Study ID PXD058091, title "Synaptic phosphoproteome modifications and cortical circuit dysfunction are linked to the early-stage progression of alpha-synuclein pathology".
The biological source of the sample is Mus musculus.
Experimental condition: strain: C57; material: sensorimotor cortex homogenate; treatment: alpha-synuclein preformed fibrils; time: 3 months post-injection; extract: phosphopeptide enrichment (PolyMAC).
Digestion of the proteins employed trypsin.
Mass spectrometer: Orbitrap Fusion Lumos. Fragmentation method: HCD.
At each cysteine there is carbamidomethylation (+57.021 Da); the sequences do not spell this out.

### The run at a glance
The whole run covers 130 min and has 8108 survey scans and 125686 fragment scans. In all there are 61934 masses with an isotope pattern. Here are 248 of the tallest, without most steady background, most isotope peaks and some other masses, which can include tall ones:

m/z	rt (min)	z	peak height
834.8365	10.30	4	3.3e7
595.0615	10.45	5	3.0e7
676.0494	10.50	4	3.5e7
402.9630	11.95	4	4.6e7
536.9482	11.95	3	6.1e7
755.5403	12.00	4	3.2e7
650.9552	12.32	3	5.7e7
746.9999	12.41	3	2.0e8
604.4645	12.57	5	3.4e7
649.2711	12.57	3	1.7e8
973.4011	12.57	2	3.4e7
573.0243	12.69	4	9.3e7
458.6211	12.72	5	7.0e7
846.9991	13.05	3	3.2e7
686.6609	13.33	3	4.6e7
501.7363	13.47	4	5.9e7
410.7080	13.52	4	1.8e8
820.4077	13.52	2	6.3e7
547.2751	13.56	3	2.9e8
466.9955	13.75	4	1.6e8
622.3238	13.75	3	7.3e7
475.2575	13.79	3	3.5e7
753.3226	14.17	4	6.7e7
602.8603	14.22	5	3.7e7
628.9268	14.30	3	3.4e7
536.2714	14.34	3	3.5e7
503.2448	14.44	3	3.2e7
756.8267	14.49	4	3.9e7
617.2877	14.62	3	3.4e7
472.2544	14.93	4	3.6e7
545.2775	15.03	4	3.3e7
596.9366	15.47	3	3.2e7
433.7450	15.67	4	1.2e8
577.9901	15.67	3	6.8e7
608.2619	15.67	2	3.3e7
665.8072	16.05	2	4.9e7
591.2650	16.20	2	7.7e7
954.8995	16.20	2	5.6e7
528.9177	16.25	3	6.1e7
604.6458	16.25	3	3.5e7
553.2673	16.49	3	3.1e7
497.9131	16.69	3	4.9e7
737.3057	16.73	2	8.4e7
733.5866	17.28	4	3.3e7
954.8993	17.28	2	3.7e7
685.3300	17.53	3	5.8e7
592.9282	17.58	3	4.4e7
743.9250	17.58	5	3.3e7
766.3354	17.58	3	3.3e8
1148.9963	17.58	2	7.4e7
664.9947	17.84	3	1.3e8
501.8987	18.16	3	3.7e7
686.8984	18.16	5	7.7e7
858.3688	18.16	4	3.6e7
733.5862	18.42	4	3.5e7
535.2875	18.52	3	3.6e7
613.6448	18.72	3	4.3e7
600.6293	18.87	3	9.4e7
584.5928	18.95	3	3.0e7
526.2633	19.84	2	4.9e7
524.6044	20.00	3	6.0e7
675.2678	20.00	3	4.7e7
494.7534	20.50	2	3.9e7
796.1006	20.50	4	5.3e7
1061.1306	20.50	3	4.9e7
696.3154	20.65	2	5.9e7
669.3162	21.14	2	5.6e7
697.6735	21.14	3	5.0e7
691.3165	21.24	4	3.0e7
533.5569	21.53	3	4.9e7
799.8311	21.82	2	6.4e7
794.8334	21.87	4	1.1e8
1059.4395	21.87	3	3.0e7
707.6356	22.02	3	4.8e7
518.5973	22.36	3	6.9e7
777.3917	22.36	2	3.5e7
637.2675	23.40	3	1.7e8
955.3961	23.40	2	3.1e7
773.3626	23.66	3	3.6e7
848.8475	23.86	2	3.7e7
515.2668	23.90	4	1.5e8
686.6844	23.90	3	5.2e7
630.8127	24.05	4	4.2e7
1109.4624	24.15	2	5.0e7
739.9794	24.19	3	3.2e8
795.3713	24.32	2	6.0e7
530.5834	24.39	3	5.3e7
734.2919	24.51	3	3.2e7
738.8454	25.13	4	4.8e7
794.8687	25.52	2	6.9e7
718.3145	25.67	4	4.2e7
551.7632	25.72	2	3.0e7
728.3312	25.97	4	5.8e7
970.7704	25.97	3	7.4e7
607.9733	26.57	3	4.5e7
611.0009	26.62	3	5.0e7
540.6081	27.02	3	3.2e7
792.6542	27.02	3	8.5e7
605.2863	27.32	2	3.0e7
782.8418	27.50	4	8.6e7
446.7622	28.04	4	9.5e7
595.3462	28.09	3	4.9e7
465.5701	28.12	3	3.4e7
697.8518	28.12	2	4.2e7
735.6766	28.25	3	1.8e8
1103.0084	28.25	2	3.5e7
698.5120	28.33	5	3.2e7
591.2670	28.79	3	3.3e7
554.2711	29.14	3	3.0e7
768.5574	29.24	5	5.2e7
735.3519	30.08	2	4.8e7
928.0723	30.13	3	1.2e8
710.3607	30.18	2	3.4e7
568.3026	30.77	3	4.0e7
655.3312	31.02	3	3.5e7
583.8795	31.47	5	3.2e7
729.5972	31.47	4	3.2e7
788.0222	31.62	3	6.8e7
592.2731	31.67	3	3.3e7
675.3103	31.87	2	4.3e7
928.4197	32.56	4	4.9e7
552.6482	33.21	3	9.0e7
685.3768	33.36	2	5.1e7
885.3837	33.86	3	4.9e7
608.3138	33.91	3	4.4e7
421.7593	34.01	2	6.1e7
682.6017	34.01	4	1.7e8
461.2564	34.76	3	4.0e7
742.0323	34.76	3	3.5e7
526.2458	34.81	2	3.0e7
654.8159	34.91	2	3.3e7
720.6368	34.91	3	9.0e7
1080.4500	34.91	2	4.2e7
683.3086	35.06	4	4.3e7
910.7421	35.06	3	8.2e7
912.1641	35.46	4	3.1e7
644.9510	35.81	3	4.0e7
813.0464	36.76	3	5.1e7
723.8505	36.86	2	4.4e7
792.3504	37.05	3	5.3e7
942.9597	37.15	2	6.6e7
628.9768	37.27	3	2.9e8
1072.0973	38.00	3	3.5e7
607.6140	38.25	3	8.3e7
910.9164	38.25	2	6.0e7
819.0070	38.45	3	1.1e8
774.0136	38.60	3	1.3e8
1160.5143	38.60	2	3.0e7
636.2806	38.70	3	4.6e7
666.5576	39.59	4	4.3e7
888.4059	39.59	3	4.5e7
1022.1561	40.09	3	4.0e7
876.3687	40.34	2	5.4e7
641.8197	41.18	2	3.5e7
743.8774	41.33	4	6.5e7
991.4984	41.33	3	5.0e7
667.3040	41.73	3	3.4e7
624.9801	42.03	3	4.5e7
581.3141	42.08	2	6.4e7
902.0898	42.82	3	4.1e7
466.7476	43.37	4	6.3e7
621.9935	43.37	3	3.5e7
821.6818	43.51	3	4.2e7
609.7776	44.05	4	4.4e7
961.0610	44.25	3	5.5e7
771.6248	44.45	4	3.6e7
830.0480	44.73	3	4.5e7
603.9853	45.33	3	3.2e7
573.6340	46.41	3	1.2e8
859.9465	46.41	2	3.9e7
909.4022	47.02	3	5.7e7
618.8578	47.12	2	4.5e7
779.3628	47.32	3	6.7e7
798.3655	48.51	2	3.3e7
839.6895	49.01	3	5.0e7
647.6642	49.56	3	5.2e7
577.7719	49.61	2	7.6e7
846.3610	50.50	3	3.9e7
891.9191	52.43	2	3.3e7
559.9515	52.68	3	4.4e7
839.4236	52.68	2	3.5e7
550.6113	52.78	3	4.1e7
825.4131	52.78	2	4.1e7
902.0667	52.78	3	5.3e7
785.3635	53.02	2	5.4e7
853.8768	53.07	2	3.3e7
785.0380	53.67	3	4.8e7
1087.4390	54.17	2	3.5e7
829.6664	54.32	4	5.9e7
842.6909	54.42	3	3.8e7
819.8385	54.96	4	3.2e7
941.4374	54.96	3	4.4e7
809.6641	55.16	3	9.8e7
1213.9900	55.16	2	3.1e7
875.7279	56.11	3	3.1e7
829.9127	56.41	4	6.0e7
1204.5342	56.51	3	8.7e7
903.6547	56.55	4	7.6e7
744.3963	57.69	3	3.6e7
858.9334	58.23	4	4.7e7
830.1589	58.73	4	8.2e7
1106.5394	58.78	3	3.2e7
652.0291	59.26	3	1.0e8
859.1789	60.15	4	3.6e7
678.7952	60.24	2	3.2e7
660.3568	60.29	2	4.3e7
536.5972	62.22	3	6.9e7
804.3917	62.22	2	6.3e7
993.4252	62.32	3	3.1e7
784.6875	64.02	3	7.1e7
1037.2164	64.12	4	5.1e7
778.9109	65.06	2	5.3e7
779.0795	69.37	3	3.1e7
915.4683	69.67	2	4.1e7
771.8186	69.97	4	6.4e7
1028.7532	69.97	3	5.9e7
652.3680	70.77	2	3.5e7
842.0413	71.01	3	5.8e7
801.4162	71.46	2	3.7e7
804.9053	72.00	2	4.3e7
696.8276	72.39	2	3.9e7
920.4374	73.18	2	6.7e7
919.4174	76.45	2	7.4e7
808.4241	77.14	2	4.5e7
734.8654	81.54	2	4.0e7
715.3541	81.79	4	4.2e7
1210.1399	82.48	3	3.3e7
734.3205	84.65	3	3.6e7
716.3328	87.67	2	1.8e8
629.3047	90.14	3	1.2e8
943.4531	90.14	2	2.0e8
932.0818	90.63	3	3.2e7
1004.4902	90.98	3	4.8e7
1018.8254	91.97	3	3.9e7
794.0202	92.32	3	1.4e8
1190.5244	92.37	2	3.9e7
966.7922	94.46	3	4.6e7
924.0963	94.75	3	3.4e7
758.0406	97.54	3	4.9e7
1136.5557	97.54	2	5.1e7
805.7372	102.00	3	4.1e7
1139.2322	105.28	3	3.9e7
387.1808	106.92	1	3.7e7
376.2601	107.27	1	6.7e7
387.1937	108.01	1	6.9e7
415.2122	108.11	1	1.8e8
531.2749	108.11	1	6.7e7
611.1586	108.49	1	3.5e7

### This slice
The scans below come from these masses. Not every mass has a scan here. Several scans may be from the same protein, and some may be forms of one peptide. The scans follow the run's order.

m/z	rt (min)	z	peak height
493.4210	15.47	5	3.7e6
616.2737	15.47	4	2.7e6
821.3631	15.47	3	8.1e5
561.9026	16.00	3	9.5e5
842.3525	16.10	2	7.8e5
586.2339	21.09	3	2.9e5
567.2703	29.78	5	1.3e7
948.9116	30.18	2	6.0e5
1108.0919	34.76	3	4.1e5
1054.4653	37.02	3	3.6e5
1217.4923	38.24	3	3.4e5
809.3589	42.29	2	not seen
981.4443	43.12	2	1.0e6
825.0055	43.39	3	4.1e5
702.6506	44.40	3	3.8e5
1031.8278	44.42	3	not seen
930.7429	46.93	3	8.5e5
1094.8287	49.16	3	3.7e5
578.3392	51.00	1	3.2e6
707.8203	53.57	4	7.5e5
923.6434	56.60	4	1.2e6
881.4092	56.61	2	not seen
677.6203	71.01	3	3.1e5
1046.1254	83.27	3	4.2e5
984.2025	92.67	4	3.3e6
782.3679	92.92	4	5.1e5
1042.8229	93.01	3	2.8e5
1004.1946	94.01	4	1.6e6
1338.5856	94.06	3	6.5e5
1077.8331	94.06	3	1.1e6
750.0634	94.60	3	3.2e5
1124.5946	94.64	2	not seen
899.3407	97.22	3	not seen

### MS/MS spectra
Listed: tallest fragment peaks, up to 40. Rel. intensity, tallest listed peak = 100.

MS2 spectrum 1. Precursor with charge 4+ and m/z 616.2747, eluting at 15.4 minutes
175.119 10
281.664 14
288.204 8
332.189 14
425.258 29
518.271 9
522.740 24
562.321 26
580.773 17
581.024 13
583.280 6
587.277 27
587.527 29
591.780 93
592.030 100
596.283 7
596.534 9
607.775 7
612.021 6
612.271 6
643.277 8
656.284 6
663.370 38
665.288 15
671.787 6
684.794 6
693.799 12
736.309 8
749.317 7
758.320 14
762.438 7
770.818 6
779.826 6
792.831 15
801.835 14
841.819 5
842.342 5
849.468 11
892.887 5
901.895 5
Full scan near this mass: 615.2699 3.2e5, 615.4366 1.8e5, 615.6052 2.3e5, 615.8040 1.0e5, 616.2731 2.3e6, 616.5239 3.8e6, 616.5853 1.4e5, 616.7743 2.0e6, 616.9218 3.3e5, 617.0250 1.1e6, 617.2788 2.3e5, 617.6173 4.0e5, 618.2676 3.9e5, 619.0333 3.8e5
Potential peptides:
1. ERREEQTDTS[Phospho]DGESVTHHIR: about even
2. ERREEQTDT[Phospho]SDGESVTHHIR: about even
3. ERREEQT[Phospho]DTSDGESVTHHIR: less likely
Positional isomers that this scan does not fully resolve.
Peaks accounted for, taking the likeliest candidate: 175.12 (y1) | 281.66 (y4 2+) | 288.20 (y2) | 332.19 (y5 2+) | 425.26 (y3) | 518.27 (y9 2+) | 522.74 (b8 2+) | 562.32 (y4) | 591.78 (prec-H3PO4 4+) | 592.03 (prec-H3PO4 4+ isotope) | 607.78 (b10-H3PO4 2+) | 612.02 (prec-NH3 4+) | 612.27 (prec-NH3 4+ isotope) | 663.37 (y5) | 665.29 (b11-H3PO4 2+) | 693.80 (b12-H3PO4 2+) | 758.32 (b13-H3PO4 2+) | 762.44 (y6) | 801.84 (b14-H3PO4 2+) | 841.82 (b14-H2O 2+) | 849.47 (y7) | 901.90 (b16-H3PO4 2+)

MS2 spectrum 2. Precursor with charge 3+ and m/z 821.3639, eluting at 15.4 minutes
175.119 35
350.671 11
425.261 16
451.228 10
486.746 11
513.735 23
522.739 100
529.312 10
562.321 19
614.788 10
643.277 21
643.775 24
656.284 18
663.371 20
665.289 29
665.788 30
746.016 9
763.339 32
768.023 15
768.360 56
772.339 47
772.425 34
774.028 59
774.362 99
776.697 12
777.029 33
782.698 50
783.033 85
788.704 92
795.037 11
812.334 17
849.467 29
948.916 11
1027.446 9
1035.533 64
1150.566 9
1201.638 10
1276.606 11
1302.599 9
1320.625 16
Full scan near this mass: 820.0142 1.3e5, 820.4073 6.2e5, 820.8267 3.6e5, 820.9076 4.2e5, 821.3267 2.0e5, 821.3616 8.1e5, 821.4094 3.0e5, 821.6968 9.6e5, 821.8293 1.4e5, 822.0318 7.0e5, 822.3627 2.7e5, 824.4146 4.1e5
Potential peptides:
1. ERREEQTDTS[Phospho]DGESVTHHIR: more likely than not
2. ERREEQTDT[Phospho]SDGESVTHHIR: less likely
Positional isomers that this scan does not fully resolve.
Peaks accounted for, taking the likeliest candidate: 175.12 (y1) | 350.67 (b5 2+) | 425.26 (y3) | 513.74 (b8-H2O 2+) | 522.74 (b8 2+) | 562.32 (y4) | 663.37 (y5) | 665.29 (b11-H3PO4 2+) | 665.79 (b11-H3PO4 2+ isotope) | 788.70 (prec-H3PO4 3+) | 849.47 (y7) | 1027.45 (b8-NH3) | 1035.53 (y9) | 1150.57 (y10) | 1320.63 (y12-H3PO4)

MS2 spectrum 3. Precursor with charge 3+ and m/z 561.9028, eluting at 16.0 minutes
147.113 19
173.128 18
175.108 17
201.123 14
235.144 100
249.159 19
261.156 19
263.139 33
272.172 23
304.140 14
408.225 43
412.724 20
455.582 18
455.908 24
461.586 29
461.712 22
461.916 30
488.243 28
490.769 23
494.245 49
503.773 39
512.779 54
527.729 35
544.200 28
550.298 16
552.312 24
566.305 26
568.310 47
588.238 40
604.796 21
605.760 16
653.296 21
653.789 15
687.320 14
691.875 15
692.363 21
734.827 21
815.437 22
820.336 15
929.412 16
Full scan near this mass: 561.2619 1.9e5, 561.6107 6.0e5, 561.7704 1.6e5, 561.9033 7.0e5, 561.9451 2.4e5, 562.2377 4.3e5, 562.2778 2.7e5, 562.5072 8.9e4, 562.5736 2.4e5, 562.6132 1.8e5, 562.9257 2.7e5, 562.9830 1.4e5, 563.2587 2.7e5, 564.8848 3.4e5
Potential peptides:
1. VYISS[Phospho]PHSS[Phospho]PAHNK: about even
2. VYISS[Phospho]PHS[Phospho]SPAHNK: less likely
3. VYIS[Phospho]SPHSS[Phospho]PAHNK: less likely
Positional isomers that this scan does not fully resolve.
Peaks accounted for, taking the likeliest candidate: 147.11 (y1) | 235.14 (a2) | 261.16 (y2) | 263.14 (b2) | 527.73 (y9 2+) | 566.31 (y5) | 605.76 (y11-H3PO4 2+) | 820.34 (y7)

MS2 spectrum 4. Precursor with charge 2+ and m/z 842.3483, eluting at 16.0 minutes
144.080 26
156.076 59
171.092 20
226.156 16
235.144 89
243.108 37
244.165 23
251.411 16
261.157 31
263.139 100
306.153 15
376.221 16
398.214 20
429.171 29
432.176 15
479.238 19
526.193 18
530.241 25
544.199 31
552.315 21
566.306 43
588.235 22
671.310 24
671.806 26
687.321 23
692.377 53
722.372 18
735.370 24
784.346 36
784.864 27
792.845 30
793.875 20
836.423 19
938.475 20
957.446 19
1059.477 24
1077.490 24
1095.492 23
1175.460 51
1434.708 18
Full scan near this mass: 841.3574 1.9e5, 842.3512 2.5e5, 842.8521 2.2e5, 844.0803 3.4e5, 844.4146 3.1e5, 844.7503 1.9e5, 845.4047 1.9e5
Potential peptides:
1. VYISS[Phospho]PHSS[Phospho]PAHNK: about even
2. VYIS[Phospho]SPHSS[Phospho]PAHNK: less likely
3. VYIS[Phospho]S[Phospho]PHSSPAHNK: less likely
4. VYISSPHS[Phospho]S[Phospho]PAHNK: less likely
Positional isomers that this scan does not fully resolve.
Peaks accounted for, taking the likeliest candidate: 235.14 (a2) | 261.16 (y2) | 263.14 (b2) | 306.15 (int PAH) | 376.22 (b3) | 398.21 (y3) | 566.31 (y5) | 722.37 (y7-H3PO4)

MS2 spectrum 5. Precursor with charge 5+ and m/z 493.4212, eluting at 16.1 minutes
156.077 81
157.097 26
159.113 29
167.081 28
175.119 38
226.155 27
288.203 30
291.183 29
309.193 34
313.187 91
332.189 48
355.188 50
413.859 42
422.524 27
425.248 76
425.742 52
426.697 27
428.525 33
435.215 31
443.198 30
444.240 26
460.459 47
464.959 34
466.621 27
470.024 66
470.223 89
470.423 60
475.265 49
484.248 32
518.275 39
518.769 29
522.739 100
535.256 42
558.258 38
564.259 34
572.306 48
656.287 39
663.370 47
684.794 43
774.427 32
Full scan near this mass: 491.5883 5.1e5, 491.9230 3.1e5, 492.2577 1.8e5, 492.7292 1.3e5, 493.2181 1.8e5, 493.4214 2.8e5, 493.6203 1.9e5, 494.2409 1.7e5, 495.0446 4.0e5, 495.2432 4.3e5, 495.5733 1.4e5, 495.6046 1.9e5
Potential peptides:
1. ERREEQTDT[Phospho]SDGESVTHHIR selected as M+1: about even
2. ERREEQTDTS[Phospho]DGESVTHHIR selected as M+1: less likely
3. ERREEQTDTSDGES[Phospho]VTHHIR selected as M+1: less likely
4. ERREEQT[Phospho]DTSDGESVTHHIR selected as M+1: less likely
Positional isomers that this scan does not fully resolve.
Peaks accounted for, taking the likeliest candidate: 175.12 (y1) | 288.20 (y2) | 332.19 (y5 2+) | 518.28 (y9 2+) | 522.74 (b8 2+) | 564.26 (b9-H3PO4 2+) | 663.37 (y5)

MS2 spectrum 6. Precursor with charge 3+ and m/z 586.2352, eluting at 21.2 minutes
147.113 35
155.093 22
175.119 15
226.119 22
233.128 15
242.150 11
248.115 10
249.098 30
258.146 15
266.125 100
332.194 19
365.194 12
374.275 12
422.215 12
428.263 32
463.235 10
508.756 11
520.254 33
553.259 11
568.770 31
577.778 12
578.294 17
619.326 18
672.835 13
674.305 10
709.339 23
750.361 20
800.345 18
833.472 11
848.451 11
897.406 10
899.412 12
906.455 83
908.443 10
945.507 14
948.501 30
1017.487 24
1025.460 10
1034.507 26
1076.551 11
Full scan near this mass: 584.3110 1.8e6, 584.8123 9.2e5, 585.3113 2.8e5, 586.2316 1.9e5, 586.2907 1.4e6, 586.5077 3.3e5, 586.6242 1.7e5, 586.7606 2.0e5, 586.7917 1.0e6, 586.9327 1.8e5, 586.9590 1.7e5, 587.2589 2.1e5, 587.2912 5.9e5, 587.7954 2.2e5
Potential peptides:
1. MVYHS[Phospho]PPGGECASER: about even
2. MVYHSPPGGECAS[Phospho]ER: less likely
3. MVY[Phospho]HSPPGGECASER: less likely
Positional isomers that this scan does not fully resolve.
Peaks accounted for, taking the likeliest candidate: 175.12 (y1) | 266.13 (b4 2+)

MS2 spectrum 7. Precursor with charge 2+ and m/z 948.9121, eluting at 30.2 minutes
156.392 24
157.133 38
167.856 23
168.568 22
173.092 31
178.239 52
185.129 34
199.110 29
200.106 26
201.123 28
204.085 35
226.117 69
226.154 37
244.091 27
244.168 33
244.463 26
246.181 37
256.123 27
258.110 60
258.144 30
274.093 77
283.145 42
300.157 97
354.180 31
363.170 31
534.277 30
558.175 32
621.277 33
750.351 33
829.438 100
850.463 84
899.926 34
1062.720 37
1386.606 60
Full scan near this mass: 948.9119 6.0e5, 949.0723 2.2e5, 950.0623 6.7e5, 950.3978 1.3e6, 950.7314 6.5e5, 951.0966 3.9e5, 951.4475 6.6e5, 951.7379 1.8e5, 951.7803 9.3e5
Potential peptides:
1. ALDIDS[Phospho]DEEPEAKEQK: highly likely
Peaks accounted for: 157.13 (a2) | 185.13 (b2) | 258.14 (y2-NH3) | 300.16 (b3) | 750.35 (y13-H3PO4 2+) | 829.44 (y7) | 899.93 (prec-H3PO4 2+) | 1386.61 (y12-H3PO4)

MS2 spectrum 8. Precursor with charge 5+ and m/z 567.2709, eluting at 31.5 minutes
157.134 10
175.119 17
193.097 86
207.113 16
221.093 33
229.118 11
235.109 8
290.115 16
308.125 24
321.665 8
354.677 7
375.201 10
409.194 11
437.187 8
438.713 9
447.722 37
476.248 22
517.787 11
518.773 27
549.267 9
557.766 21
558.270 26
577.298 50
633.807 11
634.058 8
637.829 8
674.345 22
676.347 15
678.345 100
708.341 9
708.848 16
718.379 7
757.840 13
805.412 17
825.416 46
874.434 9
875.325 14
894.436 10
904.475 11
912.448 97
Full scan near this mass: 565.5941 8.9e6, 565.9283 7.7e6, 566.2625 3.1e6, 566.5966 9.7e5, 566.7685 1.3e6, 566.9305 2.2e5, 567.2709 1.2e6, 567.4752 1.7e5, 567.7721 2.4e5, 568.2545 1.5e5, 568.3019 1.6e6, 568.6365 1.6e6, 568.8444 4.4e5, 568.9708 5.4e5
Potential peptides:
1. DLTDYLMKILTERGY[Phospho]N[Deamidated]FTTTAER: less likely
2. DLT[Phospho]DYLMKILTERGYNFTTTAER selected as M+1: less likely
3. DLTDY[Phospho]LMKILTERGYNFTTTAER selected as M+1: less likely
4. DLTDYLMKILT[Phospho]ERGYNFTTTAER selected as M+1: less likely
Peaks accounted for, taking the likeliest candidate: 175.12 (y1) | 229.12 (b2) | 375.20 (y3) | 476.25 (y4) | 577.30 (y5) | 678.35 (y6) | 825.42 (y7)

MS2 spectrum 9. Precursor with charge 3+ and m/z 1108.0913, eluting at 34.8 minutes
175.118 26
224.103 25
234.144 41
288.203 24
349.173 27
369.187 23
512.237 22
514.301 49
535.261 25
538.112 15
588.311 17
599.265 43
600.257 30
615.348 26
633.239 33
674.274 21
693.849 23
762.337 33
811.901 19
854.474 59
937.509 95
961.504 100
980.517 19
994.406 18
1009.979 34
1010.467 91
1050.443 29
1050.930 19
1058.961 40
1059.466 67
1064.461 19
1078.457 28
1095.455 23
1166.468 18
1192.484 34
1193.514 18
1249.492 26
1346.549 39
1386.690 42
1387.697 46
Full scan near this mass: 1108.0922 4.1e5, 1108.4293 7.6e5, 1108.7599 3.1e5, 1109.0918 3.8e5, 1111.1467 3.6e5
Potential peptides:
1. GYGHGQGSYSSYSNSYNS[Phospho]PGGGGGSDYSYDSK: less likely
2. GYGHGQGSYSSY[Phospho]SNSYNSPGGGGGSDYSYDSK: less likely
3. GYGHGQGSYSS[Phospho]YSNSYNSPGGGGGSDYSYDSK: less likely
4. GYGHGQGSYSSYSNSY[Phospho]NSPGGGGGSDYSYDSK: less likely
Positional isomers that this scan does not fully resolve.
Peaks accounted for, taking the likeliest candidate: 234.14 (y2) | 349.17 (y3) | 512.24 (y4) | 599.27 (y5) | 600.26 (b6) | 762.34 (y6) | 994.41 (b10) | 1192.48 (y12) | 1249.49 (y13) | 1346.55 (y14)

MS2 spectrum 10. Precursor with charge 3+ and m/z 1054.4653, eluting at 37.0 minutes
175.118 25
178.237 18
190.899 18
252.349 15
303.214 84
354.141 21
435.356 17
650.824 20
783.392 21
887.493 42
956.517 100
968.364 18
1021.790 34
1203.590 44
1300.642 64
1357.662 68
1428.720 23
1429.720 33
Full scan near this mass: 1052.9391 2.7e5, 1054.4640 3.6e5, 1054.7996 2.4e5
Potential peptides:
1. LDVS[Phospho]HSDTEESVTDHAGPPSSELQGSDKR selected as M+1: less likely
2. LDVSHS[Phospho]DTEESVTDHAGPPSSELQGSDKR selected as M+1: less likely
3. LDVSHSDTEES[Phospho]VTDHAGPPSSELQGSDKR selected as M+1: less likely
4. LDVSHSDT[Phospho]EESVTDHAGPPSSELQGSDKR selected as M+1: less likely
Positional isomers that this scan does not fully resolve.
Peaks accounted for, taking the likeliest candidate: 175.12 (y1) | 303.21 (y2) | 354.14 (int TDH) | 650.82 (y12 2+) | 1203.59 (y11) | 1300.64 (y12) | 1357.66 (y13)

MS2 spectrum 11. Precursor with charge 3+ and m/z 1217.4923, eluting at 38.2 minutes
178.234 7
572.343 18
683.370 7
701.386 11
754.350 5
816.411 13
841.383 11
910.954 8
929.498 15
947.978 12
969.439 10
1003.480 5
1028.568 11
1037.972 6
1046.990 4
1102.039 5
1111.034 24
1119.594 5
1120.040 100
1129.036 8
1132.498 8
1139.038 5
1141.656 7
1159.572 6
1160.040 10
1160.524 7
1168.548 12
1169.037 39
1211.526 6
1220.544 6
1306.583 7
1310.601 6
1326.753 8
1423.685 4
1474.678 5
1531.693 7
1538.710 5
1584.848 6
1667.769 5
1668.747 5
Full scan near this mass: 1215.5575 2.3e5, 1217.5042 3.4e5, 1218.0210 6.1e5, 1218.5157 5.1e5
Potential peptides:
1. QGGY[Phospho]SSQSNYSSPGSSQSYSGPASSYQSSQGGYSR: less likely
2. QGGYSSQSNY[Phospho]SSPGSSQSYSGPASSYQSSQGGYSR: less likely
3. QGGYSSQSNYSS[Phospho]PGSSQSYSGPASSYQSSQGGYSR: less likely
4. QGGYSSQSNYSSPGSSQSY[Phospho]SGPASSYQSSQGGYSR: less likely
Positional isomers that this scan does not fully resolve.
Peaks accounted for, taking the likeliest candidate: 754.35 (y7) | 841.38 (y8) | 969.44 (y9) | 1132.50 (y10) | 1306.58 (y12) | 1474.68 (y14) | 1531.69 (y15)

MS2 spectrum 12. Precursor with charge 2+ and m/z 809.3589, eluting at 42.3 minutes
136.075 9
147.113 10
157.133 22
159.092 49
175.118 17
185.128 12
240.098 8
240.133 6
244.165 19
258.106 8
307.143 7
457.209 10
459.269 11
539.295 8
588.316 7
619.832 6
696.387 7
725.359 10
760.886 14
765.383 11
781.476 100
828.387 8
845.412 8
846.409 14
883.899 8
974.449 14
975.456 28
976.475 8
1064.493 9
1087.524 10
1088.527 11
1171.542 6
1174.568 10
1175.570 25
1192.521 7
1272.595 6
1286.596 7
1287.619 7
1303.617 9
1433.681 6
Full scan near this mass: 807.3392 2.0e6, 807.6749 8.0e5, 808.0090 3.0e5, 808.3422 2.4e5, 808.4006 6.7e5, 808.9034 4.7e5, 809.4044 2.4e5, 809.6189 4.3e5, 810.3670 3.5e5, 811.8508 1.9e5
Potential peptides:
1. EQEEQEQEEQRR: highly likely
Peaks accounted for: 175.12 (y1) | 240.10 (b2-H2O) | 258.11 (b2) | 459.27 (y3) | 588.32 (y4) | 828.39 (y6-NH3) | 845.41 (y6) | 974.45 (y7)

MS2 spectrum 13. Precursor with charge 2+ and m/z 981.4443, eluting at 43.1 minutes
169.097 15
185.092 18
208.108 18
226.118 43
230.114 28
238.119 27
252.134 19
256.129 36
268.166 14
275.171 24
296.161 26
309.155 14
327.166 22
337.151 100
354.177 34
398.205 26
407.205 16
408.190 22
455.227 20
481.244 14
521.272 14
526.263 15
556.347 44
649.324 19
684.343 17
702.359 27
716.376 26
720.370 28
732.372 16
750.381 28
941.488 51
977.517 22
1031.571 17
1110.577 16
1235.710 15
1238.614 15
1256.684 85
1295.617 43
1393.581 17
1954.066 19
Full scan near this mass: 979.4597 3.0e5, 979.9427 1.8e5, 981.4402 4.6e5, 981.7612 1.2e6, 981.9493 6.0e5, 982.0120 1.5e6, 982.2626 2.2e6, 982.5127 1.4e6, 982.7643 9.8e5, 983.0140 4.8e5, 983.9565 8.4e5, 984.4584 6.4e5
Potential peptides:
1. AEPSALGGGGGS[Phospho]PGACPALGAK: highly likely
Peaks accounted for: 226.12 (int PGA) | 238.12 (int PSA-H2O) | 256.13 (int PSA) | 275.17 (y3) | 556.35 (y6) | 716.38 (y7) | 941.49 (y10) | 1295.62 (y16-H3PO4)

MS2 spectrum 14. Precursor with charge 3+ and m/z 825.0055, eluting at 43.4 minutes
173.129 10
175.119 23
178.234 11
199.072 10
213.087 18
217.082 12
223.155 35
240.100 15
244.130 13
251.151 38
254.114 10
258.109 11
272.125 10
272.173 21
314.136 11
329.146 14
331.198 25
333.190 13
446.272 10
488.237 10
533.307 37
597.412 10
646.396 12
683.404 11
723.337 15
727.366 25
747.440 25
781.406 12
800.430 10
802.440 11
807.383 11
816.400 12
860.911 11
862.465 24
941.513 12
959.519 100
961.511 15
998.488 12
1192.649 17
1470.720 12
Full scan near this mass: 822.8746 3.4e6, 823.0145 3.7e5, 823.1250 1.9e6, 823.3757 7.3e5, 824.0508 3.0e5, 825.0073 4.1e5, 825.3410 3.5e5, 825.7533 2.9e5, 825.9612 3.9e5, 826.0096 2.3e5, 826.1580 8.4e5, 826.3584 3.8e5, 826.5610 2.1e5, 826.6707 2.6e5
Potential peptides:
1. DGVEDGDSQGDGSS[Phospho]QPDTISIASR: about even
2. DGVEDGDSQGDGS[Phospho]SQPDTISIASR: less likely
3. DGVEDGDS[Phospho]QGDGSSQPDTISIASR: less likely
Positional isomers that this scan does not fully resolve.
Peaks accounted for, taking the likeliest candidate: 175.12 (y1) | 199.07 (int DT-H2O) | 213.09 (int PD) | 217.08 (int DT) | 244.13 (a3) | 254.11 (b3-H2O) | 272.13 (b3) | 314.14 (int PDT) | 333.19 (y3) | 446.27 (y4) | 533.31 (y5) | 646.40 (y6) | 747.44 (y7) | 862.47 (y8) | 941.51 (y9-H2O) | 959.52 (y9)

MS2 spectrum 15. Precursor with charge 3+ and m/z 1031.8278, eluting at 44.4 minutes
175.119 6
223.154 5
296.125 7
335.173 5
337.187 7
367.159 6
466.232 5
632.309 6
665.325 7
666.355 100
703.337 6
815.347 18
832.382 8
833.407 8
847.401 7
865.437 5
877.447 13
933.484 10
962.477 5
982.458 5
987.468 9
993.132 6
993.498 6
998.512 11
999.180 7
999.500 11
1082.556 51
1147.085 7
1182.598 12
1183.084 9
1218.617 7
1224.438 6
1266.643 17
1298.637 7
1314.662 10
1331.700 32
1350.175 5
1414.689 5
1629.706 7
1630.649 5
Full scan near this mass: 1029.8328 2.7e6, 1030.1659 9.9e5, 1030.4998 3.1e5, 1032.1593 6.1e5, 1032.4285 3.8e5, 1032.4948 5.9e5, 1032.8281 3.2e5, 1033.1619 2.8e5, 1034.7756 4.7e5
Potential peptides:
1. APES[Phospho]PPAAEPAPAVGPAGDPCPPRQPQPVR: highly likely
Peaks accounted for: 175.12 (y1) | 337.19 (int PPAA) | 367.16 (b4-H3PO4) | 466.23 (int PPAAE) | 632.31 (b7-H3PO4) | 666.36 (y11 2+) | 703.34 (b8-H3PO4) | 832.38 (b9-H3PO4) | 998.51 (y19 2+) | 1082.56 (y21 2+) | 1147.09 (y22 2+) | 1182.60 (y23 2+) | 1266.64 (y25 2+) | 1331.70 (y11)

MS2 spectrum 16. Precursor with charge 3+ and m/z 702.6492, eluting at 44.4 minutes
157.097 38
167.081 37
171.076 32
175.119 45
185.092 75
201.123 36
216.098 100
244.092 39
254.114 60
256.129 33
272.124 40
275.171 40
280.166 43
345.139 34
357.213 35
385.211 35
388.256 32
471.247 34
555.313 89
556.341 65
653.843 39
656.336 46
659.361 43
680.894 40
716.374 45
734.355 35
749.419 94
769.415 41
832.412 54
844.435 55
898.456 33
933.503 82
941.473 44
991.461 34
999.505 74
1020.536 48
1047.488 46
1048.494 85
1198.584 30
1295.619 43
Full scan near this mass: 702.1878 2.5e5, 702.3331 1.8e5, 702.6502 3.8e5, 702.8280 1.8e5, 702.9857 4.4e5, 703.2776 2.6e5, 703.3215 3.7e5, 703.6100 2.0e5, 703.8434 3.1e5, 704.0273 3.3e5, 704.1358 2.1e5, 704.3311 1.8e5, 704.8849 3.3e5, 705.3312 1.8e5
Relative to scan 13, this peptide measures about 144.05 Da heavier. Shared peaks include scan 13's y3, y6 and y7.
Potential peptides:
1. SGAEPSALGGGGGS[Phospho]PGACPALGAK: more likely than not
2. SGAEPS[Phospho]ALGGGGGSPGACPALGAK: less likely
Positional isomers that this scan does not fully resolve.
Peaks accounted for, taking the likeliest candidate: 201.12 (y2-NH3) | 216.10 (b3) | 256.13 (int PSA) | 275.17 (y3) | 345.14 (b4) | 388.26 (y4) | 471.25 (y10 2+) | 556.34 (y6) | 716.37 (y7) | 832.41 (y20-H3PO4 2+) | 844.44 (y9) | 1295.62 (y16-H3PO4)

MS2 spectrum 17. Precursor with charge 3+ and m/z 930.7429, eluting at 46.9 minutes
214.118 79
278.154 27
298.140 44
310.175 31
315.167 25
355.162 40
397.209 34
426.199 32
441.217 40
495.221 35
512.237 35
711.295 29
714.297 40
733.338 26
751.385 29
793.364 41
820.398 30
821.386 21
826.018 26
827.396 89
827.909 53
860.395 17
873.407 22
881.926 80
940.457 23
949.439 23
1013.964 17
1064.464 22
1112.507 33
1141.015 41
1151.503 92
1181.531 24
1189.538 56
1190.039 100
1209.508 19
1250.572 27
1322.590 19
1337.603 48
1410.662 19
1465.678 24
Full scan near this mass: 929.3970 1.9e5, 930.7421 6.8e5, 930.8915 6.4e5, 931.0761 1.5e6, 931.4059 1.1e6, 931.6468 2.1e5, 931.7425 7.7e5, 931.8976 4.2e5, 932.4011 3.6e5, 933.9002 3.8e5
Potential peptides:
1. VNTPGS[Phospho]QEEDSRPSSAQLLSDDSYK: almost certain
Peaks accounted for: 214.12 (b2) | 298.14 (b3-NH3) | 310.18 (y2) | 315.17 (b3) | 397.21 (y3) | 512.24 (y4) | 714.30 (y6) | 826.02 (y22 3+) | 827.40 (y15 2+) | 940.46 (y8) | 949.44 (y17 2+) | 1013.96 (y18 2+) | 1112.51 (y20-H3PO4 2+) | 1141.02 (y21-H3PO4 2+) | 1189.54 (y22-H3PO4 2+) | 1190.04 (y22-H3PO4 2+ isotope) | 1410.66 (y13)

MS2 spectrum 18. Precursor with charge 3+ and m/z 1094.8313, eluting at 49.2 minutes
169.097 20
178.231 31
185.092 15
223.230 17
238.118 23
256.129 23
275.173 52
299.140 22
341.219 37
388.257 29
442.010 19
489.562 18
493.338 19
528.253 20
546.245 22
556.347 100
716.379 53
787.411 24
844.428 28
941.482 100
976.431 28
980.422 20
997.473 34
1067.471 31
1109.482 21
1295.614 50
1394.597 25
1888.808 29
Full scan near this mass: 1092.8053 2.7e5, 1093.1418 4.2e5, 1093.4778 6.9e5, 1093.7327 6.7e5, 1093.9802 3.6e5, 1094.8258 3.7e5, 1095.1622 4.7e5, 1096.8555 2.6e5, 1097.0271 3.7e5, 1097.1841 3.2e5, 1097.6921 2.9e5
Compared with scan 13, this peptide measures about 1320.60 Da heavier. Recurring here: scan 13's y3, y6, y7 and y10.
Potential peptides:
1. SAATQSPSVSSSSSGAEPSALGGGGGS[Phospho]PGACPALGAK: highly likely
Peaks accounted for: 169.10 (int PA) | 185.09 (int SP) | 238.12 (int PSA-H2O) | 256.13 (int PSA) | 275.17 (y3) | 388.26 (y4) | 546.25 (b6) | 556.35 (y6) | 716.38 (y7) | 787.41 (y8) | 844.43 (y9) | 941.48 (y10) | 1295.61 (y16-H3PO4)

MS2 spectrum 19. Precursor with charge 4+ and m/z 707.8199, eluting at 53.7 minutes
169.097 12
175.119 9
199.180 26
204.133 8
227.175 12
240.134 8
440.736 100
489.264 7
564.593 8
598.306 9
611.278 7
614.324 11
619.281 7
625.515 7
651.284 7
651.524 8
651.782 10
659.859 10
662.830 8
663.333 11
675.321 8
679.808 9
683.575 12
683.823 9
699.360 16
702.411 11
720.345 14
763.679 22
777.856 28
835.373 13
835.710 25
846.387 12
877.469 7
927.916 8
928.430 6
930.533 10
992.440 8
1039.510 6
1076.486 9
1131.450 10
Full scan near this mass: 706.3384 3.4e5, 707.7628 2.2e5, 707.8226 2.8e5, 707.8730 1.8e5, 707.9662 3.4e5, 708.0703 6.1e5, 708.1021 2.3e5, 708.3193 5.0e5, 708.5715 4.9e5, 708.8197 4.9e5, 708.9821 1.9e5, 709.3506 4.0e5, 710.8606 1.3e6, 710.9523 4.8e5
Potential peptides:
1. LLSQHS[Phospho]VEYHDDELSDLRGESYR: highly likely
2. LLS[Phospho]QHSVEYHDDELSDLRGESYR: less likely
Positional isomers that this scan does not fully resolve.
Peaks accounted for, taking the likeliest candidate: 175.12 (y1) | 199.18 (a2) | 227.18 (b2) | 440.74 (y7 2+) | 564.59 (y14 3+) | 598.31 (y10 2+) | 611.28 (y5) | 662.83 (y11 2+) | 663.33 (y11 2+ isotope) | 720.35 (y12 2+) | 777.86 (y13 2+) | 846.39 (y14 2+) | 927.92 (y15 2+) | 992.44 (y16 2+) | 1076.49 (y18-H3PO4 2+)

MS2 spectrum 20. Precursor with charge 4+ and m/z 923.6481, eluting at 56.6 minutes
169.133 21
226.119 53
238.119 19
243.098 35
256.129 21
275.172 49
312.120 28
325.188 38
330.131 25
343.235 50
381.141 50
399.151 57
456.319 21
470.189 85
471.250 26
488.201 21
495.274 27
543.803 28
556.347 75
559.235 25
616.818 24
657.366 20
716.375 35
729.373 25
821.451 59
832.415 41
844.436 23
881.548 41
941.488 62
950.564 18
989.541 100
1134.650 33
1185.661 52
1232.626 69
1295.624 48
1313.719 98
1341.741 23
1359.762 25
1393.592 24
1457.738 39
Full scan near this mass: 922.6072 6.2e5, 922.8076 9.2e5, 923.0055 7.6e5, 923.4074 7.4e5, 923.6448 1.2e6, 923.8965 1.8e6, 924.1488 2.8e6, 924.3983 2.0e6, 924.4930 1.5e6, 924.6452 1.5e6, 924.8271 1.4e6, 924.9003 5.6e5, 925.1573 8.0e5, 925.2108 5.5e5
Relative to scan 18, the neutral mass is about 409.09 Da heavier. The peaks in common include that scan's y3, y6, y7, y9 and y10.
Potential peptides:
1. [Acetyl]-AESSAATQS[Phospho]PSVSSSSSGAEPSALGGGGGS[Phospho]PGACPALGAK: more likely than not
Peaks accounted for: 226.12 (int PGA) | 238.12 (int PSA-H2O) | 243.10 (b2) | 256.13 (int PSA) | 275.17 (y3) | 312.12 (b3-H2O) | 330.13 (b3) | 399.15 (b4-H2O) | 470.19 (b5-H2O) | 471.25 (y10 2+) | 488.20 (b5) | 556.35 (y6) | 559.24 (b6) | 716.38 (y7) | 832.42 (y20-H3PO4 2+) | 844.44 (y9) | 941.49 (y10) | 1295.62 (y16-H3PO4) | 1393.59 (y16)

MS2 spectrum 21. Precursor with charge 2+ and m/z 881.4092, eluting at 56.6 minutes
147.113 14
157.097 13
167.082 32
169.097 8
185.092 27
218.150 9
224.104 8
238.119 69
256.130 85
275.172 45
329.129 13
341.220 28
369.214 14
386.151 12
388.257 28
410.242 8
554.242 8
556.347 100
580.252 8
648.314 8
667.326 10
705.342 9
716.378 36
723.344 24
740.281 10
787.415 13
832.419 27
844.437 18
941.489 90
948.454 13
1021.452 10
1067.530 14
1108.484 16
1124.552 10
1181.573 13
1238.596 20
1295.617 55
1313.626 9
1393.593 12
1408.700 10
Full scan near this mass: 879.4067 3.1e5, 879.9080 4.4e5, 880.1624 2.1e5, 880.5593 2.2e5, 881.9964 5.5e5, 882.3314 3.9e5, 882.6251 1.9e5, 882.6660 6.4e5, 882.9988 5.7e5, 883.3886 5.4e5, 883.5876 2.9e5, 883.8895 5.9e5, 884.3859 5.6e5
Relative to scan 13, the neutral mass is about 200.07 Da lighter. The peaks in common include scan 13's y3, y6, y7 and y10.
Potential peptides:
1. PSALGGGGGS[Phospho]PGACPALGAK: almost certain
Peaks accounted for: 147.11 (y1) | 157.10 (a2) | 167.08 (b2-H2O) | 169.10 (int PA) | 185.09 (b2) | 218.15 (y2) | 238.12 (b3-H2O) | 256.13 (b3) | 275.17 (y3) | 329.13 (int ACP) | 341.22 (a4) | 369.21 (b4) | 386.15 (int PGAC) | 388.26 (y4) | 410.24 (int PALGA) | 554.24 (int PGACPA) | 556.35 (y6) | 648.31 (y16-H3PO4 2+) | 716.38 (y7) | 723.34 (b10-H3PO4) | 787.42 (y8) | 832.42 (prec-H3PO4 2+) | 844.44 (y9) | 941.49 (y10) | 948.45 (b13-H3PO4) | 1067.53 (y12-H3PO4) | 1108.48 (y11) | 1124.55 (y13-H3PO4) | 1181.57 (y14-H3PO4) | 1238.60 (y15-H3PO4) | 1295.62 (y16-H3PO4) | 1393.59 (y16) | 1408.70 (y17-H3PO4)

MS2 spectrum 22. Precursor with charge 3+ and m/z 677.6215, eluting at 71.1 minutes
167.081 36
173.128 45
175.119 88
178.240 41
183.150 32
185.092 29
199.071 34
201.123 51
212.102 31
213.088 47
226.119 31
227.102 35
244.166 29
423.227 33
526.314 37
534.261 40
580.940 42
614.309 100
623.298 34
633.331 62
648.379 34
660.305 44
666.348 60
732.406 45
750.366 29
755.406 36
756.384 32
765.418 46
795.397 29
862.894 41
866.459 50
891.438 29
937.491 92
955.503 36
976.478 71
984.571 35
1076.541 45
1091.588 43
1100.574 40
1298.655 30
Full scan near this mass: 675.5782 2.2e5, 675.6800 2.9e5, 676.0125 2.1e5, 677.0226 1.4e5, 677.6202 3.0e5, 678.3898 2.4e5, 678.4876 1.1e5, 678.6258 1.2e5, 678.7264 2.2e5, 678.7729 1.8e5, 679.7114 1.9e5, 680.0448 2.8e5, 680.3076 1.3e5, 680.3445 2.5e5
Potential peptides:
1. S[Phospho]SSSCNDLYATVKDFEK: less likely
2. SS[Phospho]SSCNDLYATVKDFEK: less likely
3. SSS[Phospho]SCNDLYATVKDFEK: less likely
4. SSSS[Phospho]CNDLYATVKDFEK: less likely
Positional isomers that this scan does not fully resolve.
Peaks accounted for, taking the likeliest candidate: 423.23 (y3) | 666.35 (y5) | 765.42 (y6) | 866.46 (y7) | 937.49 (y8) | 1100.57 (y9)

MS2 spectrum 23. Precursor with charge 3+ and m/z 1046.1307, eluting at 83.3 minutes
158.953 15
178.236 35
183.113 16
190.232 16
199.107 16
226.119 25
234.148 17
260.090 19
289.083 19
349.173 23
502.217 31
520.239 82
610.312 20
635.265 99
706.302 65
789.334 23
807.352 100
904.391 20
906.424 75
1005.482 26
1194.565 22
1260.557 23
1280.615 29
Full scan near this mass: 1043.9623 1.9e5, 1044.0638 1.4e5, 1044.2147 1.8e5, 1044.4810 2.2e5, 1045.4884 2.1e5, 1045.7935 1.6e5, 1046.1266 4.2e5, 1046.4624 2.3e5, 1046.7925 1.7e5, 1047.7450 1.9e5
Potential peptides:
1. GSDELLS[Phospho]GSVLSSPNSNMSGMVVTAN[Deamidated]GNDSK selected as M+1: highly likely
Peaks accounted for: 234.15 (y2) | 260.09 (b3) | 349.17 (y3) | 502.22 (b5) | 520.24 (y5) | 635.27 (y6) | 706.30 (y7) | 789.33 (y8-H2O) | 807.35 (y8) | 906.42 (y9) | 1005.48 (y10)

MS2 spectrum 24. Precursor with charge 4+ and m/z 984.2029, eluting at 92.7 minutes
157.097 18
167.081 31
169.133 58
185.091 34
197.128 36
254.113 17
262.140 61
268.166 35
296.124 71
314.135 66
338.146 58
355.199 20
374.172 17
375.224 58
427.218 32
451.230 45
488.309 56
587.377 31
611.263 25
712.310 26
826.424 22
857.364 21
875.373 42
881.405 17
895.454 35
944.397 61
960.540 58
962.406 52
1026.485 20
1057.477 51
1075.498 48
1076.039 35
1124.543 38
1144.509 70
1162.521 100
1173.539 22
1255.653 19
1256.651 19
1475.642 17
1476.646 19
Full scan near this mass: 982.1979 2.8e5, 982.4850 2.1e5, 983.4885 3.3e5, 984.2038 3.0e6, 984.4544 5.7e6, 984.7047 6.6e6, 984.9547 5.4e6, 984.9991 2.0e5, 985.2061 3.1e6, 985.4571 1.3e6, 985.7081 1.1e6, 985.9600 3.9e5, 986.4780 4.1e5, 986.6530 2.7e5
Potential peptides:
1. AEHICTYSLSPSELPVASVEKDS[Phospho]PES[Phospho]PFEVIIDK: more likely than not
2. AEHICTYSLSPSELPVAS[Phospho]VEKDSPES[Phospho]PFEVIIDK: less likely
3. AEHICTYSLSPSELPVAS[Phospho]VEKDS[Phospho]PESPFEVIIDK: less likely
Positional isomers that this scan does not fully resolve.
Peaks accounted for, taking the likeliest candidate: 157.10 (int SP-CO) | 167.08 (int SP-H2O) | 169.13 (int PV-CO) | 185.09 (int SP) | 197.13 (int PV) | 262.14 (y2) | 268.17 (int PVA) | 296.12 (int PSE-H2O) | 314.14 (int PSE) | 338.15 (b3) | 355.20 (int PVAS) | 374.17 (int PFE) | 375.22 (y3) | 427.22 (int PSEL) | 451.23 (b4) | 488.31 (y4) | 587.38 (y5) | 611.26 (b5) | 712.31 (b6) | 857.36 (b7-H2O) | 875.37 (b7) | 944.40 (b8-H2O) | 960.54 (y8) | 962.41 (b8) | 1026.49 (y18-H3PO4 2+) | 1057.48 (b9-H2O) | 1075.50 (b9) | 1124.54 (y20-H3PO4 2+) | 1144.51 (b10-H2O) | 1162.52 (b10) | 1173.54 (y20 2+) | 1255.65 (y11-H3PO4) | 1256.65 (y11-H3PO4 isotope) | 1475.64 (b13) | 1476.65 (b13 isotope)

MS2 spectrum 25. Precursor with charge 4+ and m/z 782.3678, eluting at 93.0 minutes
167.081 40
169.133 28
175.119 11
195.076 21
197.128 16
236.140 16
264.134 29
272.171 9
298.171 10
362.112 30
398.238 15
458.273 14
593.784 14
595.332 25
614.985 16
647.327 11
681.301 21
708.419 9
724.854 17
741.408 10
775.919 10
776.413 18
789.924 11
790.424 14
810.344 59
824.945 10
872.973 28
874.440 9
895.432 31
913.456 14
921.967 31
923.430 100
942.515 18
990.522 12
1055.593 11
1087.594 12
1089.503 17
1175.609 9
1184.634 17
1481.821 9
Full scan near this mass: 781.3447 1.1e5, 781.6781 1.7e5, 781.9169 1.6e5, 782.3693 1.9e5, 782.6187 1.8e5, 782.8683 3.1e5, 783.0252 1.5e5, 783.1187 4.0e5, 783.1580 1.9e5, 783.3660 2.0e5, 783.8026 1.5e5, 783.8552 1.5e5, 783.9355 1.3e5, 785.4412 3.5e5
Potential peptides:
1. FRDFDELPS[Phospho]PPPS[Phospho]PTVEISFLHSVPR: almost certain
Peaks accounted for: 169.13 (int VP-CO) | 175.12 (y1) | 197.13 (int VP) | 272.17 (y2) | 298.17 (y5 2+) | 362.11 (int PS[Phospho]P) | 458.27 (y4) | 593.78 (b10-H3PO4 2+) | 595.33 (y5) | 614.99 (y16 3+) | 647.33 (y17 3+) | 681.30 (b5) | 708.42 (y6) | 741.41 (y13 2+) | 775.92 (y14-H3PO4 2+) | 810.34 (b6) | 872.97 (y16-H3PO4 2+) | 895.43 (a7) | 913.46 (y16-NH3 2+) | 921.97 (y16 2+) | 923.43 (b7) | 942.52 (y8) | 1055.59 (y9) | 1089.50 (b9-H3PO4) | 1184.63 (y10) | 1481.82 (y13)

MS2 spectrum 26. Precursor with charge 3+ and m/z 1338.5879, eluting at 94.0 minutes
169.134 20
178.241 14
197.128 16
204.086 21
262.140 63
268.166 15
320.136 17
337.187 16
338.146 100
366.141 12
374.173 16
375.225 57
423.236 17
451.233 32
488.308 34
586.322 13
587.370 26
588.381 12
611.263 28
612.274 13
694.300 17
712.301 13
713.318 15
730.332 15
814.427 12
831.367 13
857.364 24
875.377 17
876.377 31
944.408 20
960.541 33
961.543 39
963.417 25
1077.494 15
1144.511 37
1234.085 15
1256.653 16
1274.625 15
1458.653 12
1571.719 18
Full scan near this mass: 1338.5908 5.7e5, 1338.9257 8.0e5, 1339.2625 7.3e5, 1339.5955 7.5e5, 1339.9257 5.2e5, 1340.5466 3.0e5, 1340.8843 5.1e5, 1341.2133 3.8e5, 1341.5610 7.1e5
Potential peptides:
1. AEHICTYSLS[Phospho]PSELPVASVEKDS[Phospho]PES[Phospho]PFEVIIDK: about even
2. AEHICTYSLS[Phospho]PSELPVAS[Phospho]VEKDSPES[Phospho]PFEVIIDK: less likely
3. AEHICTYSLS[Phospho]PS[Phospho]ELPVASVEKDSPES[Phospho]PFEVIIDK: less likely
4. AEHICTYS[Phospho]LSPSELPVASVEKDS[Phospho]PES[Phospho]PFEVIIDK: less likely
Positional isomers that this scan does not fully resolve.
Peaks accounted for, taking the likeliest candidate: 169.13 (int PV-CO) | 197.13 (int PV) | 262.14 (y2) | 268.17 (int PVA) | 320.14 (b3-H2O) | 338.15 (b3) | 374.17 (int PFE) | 375.23 (y3) | 423.24 (y7-H2O 2+) | 451.23 (b4) | 488.31 (y4) | 586.32 (int PFEVI) | 587.37 (y5) | 611.26 (b5) | 694.30 (b6-H2O) | 712.30 (b6) | 857.36 (b7-H2O) | 875.38 (b7) | 944.41 (b8-H2O) | 960.54 (y8) | 961.54 (y8 isotope) | 1144.51 (b10-H3PO4)

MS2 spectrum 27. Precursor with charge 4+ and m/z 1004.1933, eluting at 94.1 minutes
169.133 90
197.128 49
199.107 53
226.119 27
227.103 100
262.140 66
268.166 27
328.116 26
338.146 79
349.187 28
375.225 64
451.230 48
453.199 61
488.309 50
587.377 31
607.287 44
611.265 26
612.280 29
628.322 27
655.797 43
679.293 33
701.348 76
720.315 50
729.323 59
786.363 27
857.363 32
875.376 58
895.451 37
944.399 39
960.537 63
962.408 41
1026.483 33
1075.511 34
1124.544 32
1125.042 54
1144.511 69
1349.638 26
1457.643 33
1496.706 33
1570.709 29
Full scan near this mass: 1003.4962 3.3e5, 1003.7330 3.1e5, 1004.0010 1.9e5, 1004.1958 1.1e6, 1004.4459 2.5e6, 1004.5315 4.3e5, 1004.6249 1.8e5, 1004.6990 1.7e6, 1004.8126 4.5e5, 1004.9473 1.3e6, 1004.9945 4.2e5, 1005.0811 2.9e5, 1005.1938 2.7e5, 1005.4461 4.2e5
Potential peptides:
1. AEHICTYSLS[Phospho]PSELPVASVEKDS[Phospho]PES[Phospho]PFEVIIDK: about even
2. AEHICTYSLS[Phospho]PSELPVAS[Phospho]VEKDSPES[Phospho]PFEVIIDK: less likely
3. AEHICTYSLS[Phospho]PSELPVAS[Phospho]VEKDS[Phospho]PESPFEVIIDK: less likely
Positional isomers that this scan does not fully resolve.
Peaks accounted for, taking the likeliest candidate: 169.13 (int PV-CO) | 197.13 (int PV) | 199.11 (int PE-CO) | 226.12 (b4 2+) | 227.10 (int PE) | 262.14 (y2) | 268.17 (int PVA) | 338.15 (b3) | 375.23 (y3) | 451.23 (b4) | 488.31 (y4) | 587.38 (y5) | 611.27 (b5) | 729.32 (b13-H3PO4 2+) | 857.36 (b7-H2O) | 875.38 (b7) | 944.40 (b8-H2O) | 960.54 (y8) | 962.41 (b8) | 1026.48 (y18-H3PO4 2+) | 1124.54 (y20-H3PO4 2+) | 1125.04 (y20-H3PO4 2+ isotope) | 1144.51 (b10-H3PO4) | 1457.64 (b13-H3PO4) | 1570.71 (b14-H3PO4)

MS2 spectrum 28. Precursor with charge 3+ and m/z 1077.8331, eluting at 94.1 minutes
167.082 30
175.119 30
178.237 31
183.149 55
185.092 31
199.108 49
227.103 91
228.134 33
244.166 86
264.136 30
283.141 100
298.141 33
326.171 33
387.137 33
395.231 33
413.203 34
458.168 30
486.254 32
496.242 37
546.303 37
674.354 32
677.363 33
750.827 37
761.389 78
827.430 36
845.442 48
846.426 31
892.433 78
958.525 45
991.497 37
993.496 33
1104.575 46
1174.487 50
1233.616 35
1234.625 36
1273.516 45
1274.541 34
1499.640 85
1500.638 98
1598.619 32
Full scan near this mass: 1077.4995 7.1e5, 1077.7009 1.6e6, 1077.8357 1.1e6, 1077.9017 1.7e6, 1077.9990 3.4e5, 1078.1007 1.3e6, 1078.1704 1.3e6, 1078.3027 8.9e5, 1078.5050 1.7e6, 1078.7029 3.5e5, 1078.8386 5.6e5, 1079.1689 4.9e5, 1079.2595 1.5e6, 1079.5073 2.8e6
Potential peptides:
1. TPDSLIAFIPGQPSPIPEVSEES[Phospho]EEEEPK: about even
2. TPDSLIAFIPGQPSPIPEVS[Phospho]EESEEEEPK: less likely
Positional isomers that this scan does not fully resolve.
Peaks accounted for, taking the likeliest candidate: 199.11 (b2) | 244.17 (y2) | 283.14 (int PGQ) | 326.17 (int PEV) | 395.23 (int PSPI) | 413.20 (int PDSL) | 496.24 (b5-H2O) | 827.43 (b8-H2O) | 845.44 (b8) | 958.53 (b9) | 1174.49 (y10-H3PO4) | 1499.64 (y13-H3PO4) | 1500.64 (y13-H3PO4 isotope)

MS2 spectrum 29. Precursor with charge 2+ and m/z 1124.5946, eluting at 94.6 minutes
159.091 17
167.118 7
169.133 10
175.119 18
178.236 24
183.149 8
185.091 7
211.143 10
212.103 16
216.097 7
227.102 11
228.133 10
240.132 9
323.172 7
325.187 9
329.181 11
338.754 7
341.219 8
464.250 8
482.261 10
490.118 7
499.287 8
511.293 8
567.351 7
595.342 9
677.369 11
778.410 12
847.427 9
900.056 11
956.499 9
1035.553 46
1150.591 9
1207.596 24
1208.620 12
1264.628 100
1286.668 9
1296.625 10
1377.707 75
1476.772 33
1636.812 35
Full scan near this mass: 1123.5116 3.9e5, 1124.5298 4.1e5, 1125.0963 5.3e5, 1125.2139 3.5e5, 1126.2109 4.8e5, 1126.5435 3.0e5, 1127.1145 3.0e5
Potential peptides:
1. LGITNLCVIGGDGSLTGANLFR: almost certain
Peaks accounted for: 175.12 (y1) | 216.10 (int TN) | 228.13 (int NL) | 329.18 (int ITN) | 482.26 (b5-NH3) | 499.29 (b5) | 595.34 (b6-NH3) | 677.37 (y6) | 778.41 (y7) | 1035.55 (y10) | 1150.59 (y11) | 1207.60 (y12) | 1264.63 (y13) | 1377.71 (y14) | 1476.77 (y15) | 1636.81 (y16)

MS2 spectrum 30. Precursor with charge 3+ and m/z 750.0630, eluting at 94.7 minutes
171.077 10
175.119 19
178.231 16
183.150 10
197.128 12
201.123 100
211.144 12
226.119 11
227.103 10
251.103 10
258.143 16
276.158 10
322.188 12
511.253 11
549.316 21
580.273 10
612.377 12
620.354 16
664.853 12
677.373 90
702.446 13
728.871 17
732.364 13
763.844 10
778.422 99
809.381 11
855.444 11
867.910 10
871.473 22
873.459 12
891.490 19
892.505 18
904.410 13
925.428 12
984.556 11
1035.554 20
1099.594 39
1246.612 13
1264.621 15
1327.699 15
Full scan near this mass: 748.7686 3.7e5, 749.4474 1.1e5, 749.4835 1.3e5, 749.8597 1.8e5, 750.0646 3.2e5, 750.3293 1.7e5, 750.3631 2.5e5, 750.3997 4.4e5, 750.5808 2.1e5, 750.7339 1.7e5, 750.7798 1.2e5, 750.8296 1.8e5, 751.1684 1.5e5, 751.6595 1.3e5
Same neutral mass as scan 29, at another charge and at about the same time. Shared peaks include scan 29's y1, y6, y7, y10 and y13.
Potential peptides:
1. LGITNLCVIGGDGSLTGANLFR: almost certain
Peaks accounted for: 175.12 (y1) | 201.12 (int SL) | 258.14 (int GSL) | 322.19 (y2) | 549.32 (y4) | 612.38 (b6) | 620.35 (y5) | 677.37 (y6) | 778.42 (y7) | 871.47 (b8) | 984.56 (b9) | 1035.55 (y10) | 1246.61 (y13-H2O) | 1264.62 (y13)

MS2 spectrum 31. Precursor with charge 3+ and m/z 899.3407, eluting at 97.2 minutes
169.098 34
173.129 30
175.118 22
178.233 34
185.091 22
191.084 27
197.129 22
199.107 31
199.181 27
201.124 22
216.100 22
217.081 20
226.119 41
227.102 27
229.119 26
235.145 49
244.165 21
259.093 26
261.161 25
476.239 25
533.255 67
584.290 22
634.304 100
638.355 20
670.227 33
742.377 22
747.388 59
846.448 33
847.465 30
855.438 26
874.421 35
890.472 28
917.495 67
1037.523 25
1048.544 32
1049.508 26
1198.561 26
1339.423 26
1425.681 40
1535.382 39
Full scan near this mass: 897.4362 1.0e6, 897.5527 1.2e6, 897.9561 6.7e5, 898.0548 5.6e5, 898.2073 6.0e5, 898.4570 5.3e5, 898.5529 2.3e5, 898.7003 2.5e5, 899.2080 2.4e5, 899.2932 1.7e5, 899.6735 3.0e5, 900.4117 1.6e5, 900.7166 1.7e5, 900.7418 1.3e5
Potential peptides:
1. YVEDT[Phospho]DGS[Phospho]S[Phospho]PEDLMAVLTGAEEK: more likely than not
2. Y[Phospho]VEDT[Phospho]DGSS[Phospho]PEDLMAVLTGAEEK: less likely
3. Y[Phospho]VEDTDGS[Phospho]S[Phospho]PEDLMAVLTGAEEK: less likely
Positional isomers that this scan does not fully resolve.
Peaks accounted for, taking the likeliest candidate: 235.15 (a2) | 476.24 (y4) | 533.26 (y5) | 634.30 (y6) | 747.39 (y7) | 846.45 (y8) | 917.50 (y9) | 1048.54 (y10) | 1535.38 (b12)

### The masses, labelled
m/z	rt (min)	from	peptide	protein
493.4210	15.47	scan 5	ERREEQTDT[Phospho]SDGESVTHHIR selected as M+1 (only a guess)	Gnl1, if the peptide is right
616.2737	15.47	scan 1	ERREEQTDTS[Phospho]DGESVTHHIR (site uncertain)	Gnl1
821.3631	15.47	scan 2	ERREEQTDTS[Phospho]DGESVTHHIR (site uncertain)	Gnl1
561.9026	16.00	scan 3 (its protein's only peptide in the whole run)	VYISS[Phospho]PHSS[Phospho]PAHNK (site uncertain)	Wdr11 (rests on one peptide)
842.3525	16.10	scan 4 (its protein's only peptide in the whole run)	VYISS[Phospho]PHSS[Phospho]PAHNK (only a guess)	Wdr11, if the peptide is right (rests on one peptide)
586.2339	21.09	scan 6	MVYHS[Phospho]PPGGECASER (only a guess)	Ank3, if the peptide is right
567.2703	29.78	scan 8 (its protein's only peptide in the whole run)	DLTDYLMKILTERGY[Phospho]N[Deamidated]FTTTAER (only a guess)	Actbl2, if the peptide is right (rests on one peptide)
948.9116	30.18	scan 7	ALDIDS[Phospho]DEEPEAKEQK	Arhgef26
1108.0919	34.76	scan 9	GYGHGQGSYSSYSNSYNS[Phospho]PGGGGGSDYSYDSK (only a guess)	Ilf3, if the peptide is right
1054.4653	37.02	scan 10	LDVS[Phospho]HSDTEESVTDHAGPPSSELQGSDKR selected as M+1 (only a guess)	Ank3, if the peptide is right
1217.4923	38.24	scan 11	QGGY[Phospho]SSQSNYSSPGSSQSYSGPASSYQSSQGGYSR (only a guess)	Ilf3, if the peptide is right
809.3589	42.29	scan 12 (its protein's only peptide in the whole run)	EQEEQEQEEQRR	Ankzf1 (rests on one peptide)
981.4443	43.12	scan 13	AEPSALGGGGGS[Phospho]PGACPALGAK	Rtn3
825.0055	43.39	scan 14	DGVEDGDSQGDGSS[Phospho]QPDTISIASR (site uncertain)	Kalrn
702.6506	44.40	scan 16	SGAEPSALGGGGGS[Phospho]PGACPALGAK (site uncertain)	Rtn3
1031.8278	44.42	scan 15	APES[Phospho]PPAAEPAPAVGPAGDPCPPRQPQPVR	Polr2m
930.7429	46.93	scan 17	VNTPGS[Phospho]QEEDSRPSSAQLLSDDSYK	Ank3
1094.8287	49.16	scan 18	SAATQSPSVSSSSSGAEPSALGGGGGS[Phospho]PGACPALGAK	Rtn3
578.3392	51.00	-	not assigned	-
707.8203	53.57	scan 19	LLSQHS[Phospho]VEYHDDELSDLRGESYR (site uncertain)	Ank3
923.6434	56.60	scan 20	[Acetyl]-AESSAATQS[Phospho]PSVSSSSSGAEPSALGGGGGS[Phospho]PGACPALGAK (uncertain)	Rtn3, if the peptide is right
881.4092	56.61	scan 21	PSALGGGGGS[Phospho]PGACPALGAK	Rtn3
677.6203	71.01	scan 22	S[Phospho]SSSCNDLYATVKDFEK (site uncertain)	Pag1
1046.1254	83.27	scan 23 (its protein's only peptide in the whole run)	GSDELLS[Phospho]GSVLSSPNSNMSGMVVTAN[Deamidated]GNDSK selected as M+1	Ptbp2 (rests on one peptide)
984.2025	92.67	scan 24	AEHICTYSLSPSELPVASVEKDS[Phospho]PES[Phospho]PFEVIIDK (site uncertain)	Rtn3
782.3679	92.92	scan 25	FRDFDELPS[Phospho]PPPS[Phospho]PTVEISFLHSVPR	Gpr165
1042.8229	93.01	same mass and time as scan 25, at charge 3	FRDFDELPS[Phospho]PPPS[Phospho]PTVEISFLHSVPR	Gpr165
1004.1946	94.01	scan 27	AEHICTYSLS[Phospho]PSELPVASVEKDS[Phospho]PES[Phospho]PFEVIIDK (site uncertain)	Rtn3
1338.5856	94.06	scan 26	AEHICTYSLS[Phospho]PSELPVASVEKDS[Phospho]PES[Phospho]PFEVIIDK (only a guess)	Rtn3, if the peptide is right
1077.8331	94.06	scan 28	TPDSLIAFIPGQPSPIPEVSEES[Phospho]EEEEPK (only a guess)	Ank3, if the peptide is right
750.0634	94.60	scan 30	LGITNLCVIGGDGSLTGANLFR	Pfkp
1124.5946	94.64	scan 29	LGITNLCVIGGDGSLTGANLFR	Pfkp
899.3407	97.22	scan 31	YVEDT[Phospho]DGS[Phospho]S[Phospho]PEDLMAVLTGAEEK (site uncertain)	Rtn3

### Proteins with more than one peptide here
- Scans 13, 16, 18, 21, 24, 27 and 31: 6 peptides of Reticulon-3 (Rtn3, Q9ES97). These scans cover residues 5-41, 208-241 and 589-611 of its 964 residues. Scans 20 and 26 may belong here too.
- Scans 17 and 19: 2 peptides of 480-kDa ankyrinG (Ank3, W6PPR4). These scans cover residues 2402-2426 and 2430-2452 of its 4332 residues. Scans 6, 10 and 28 may belong here too.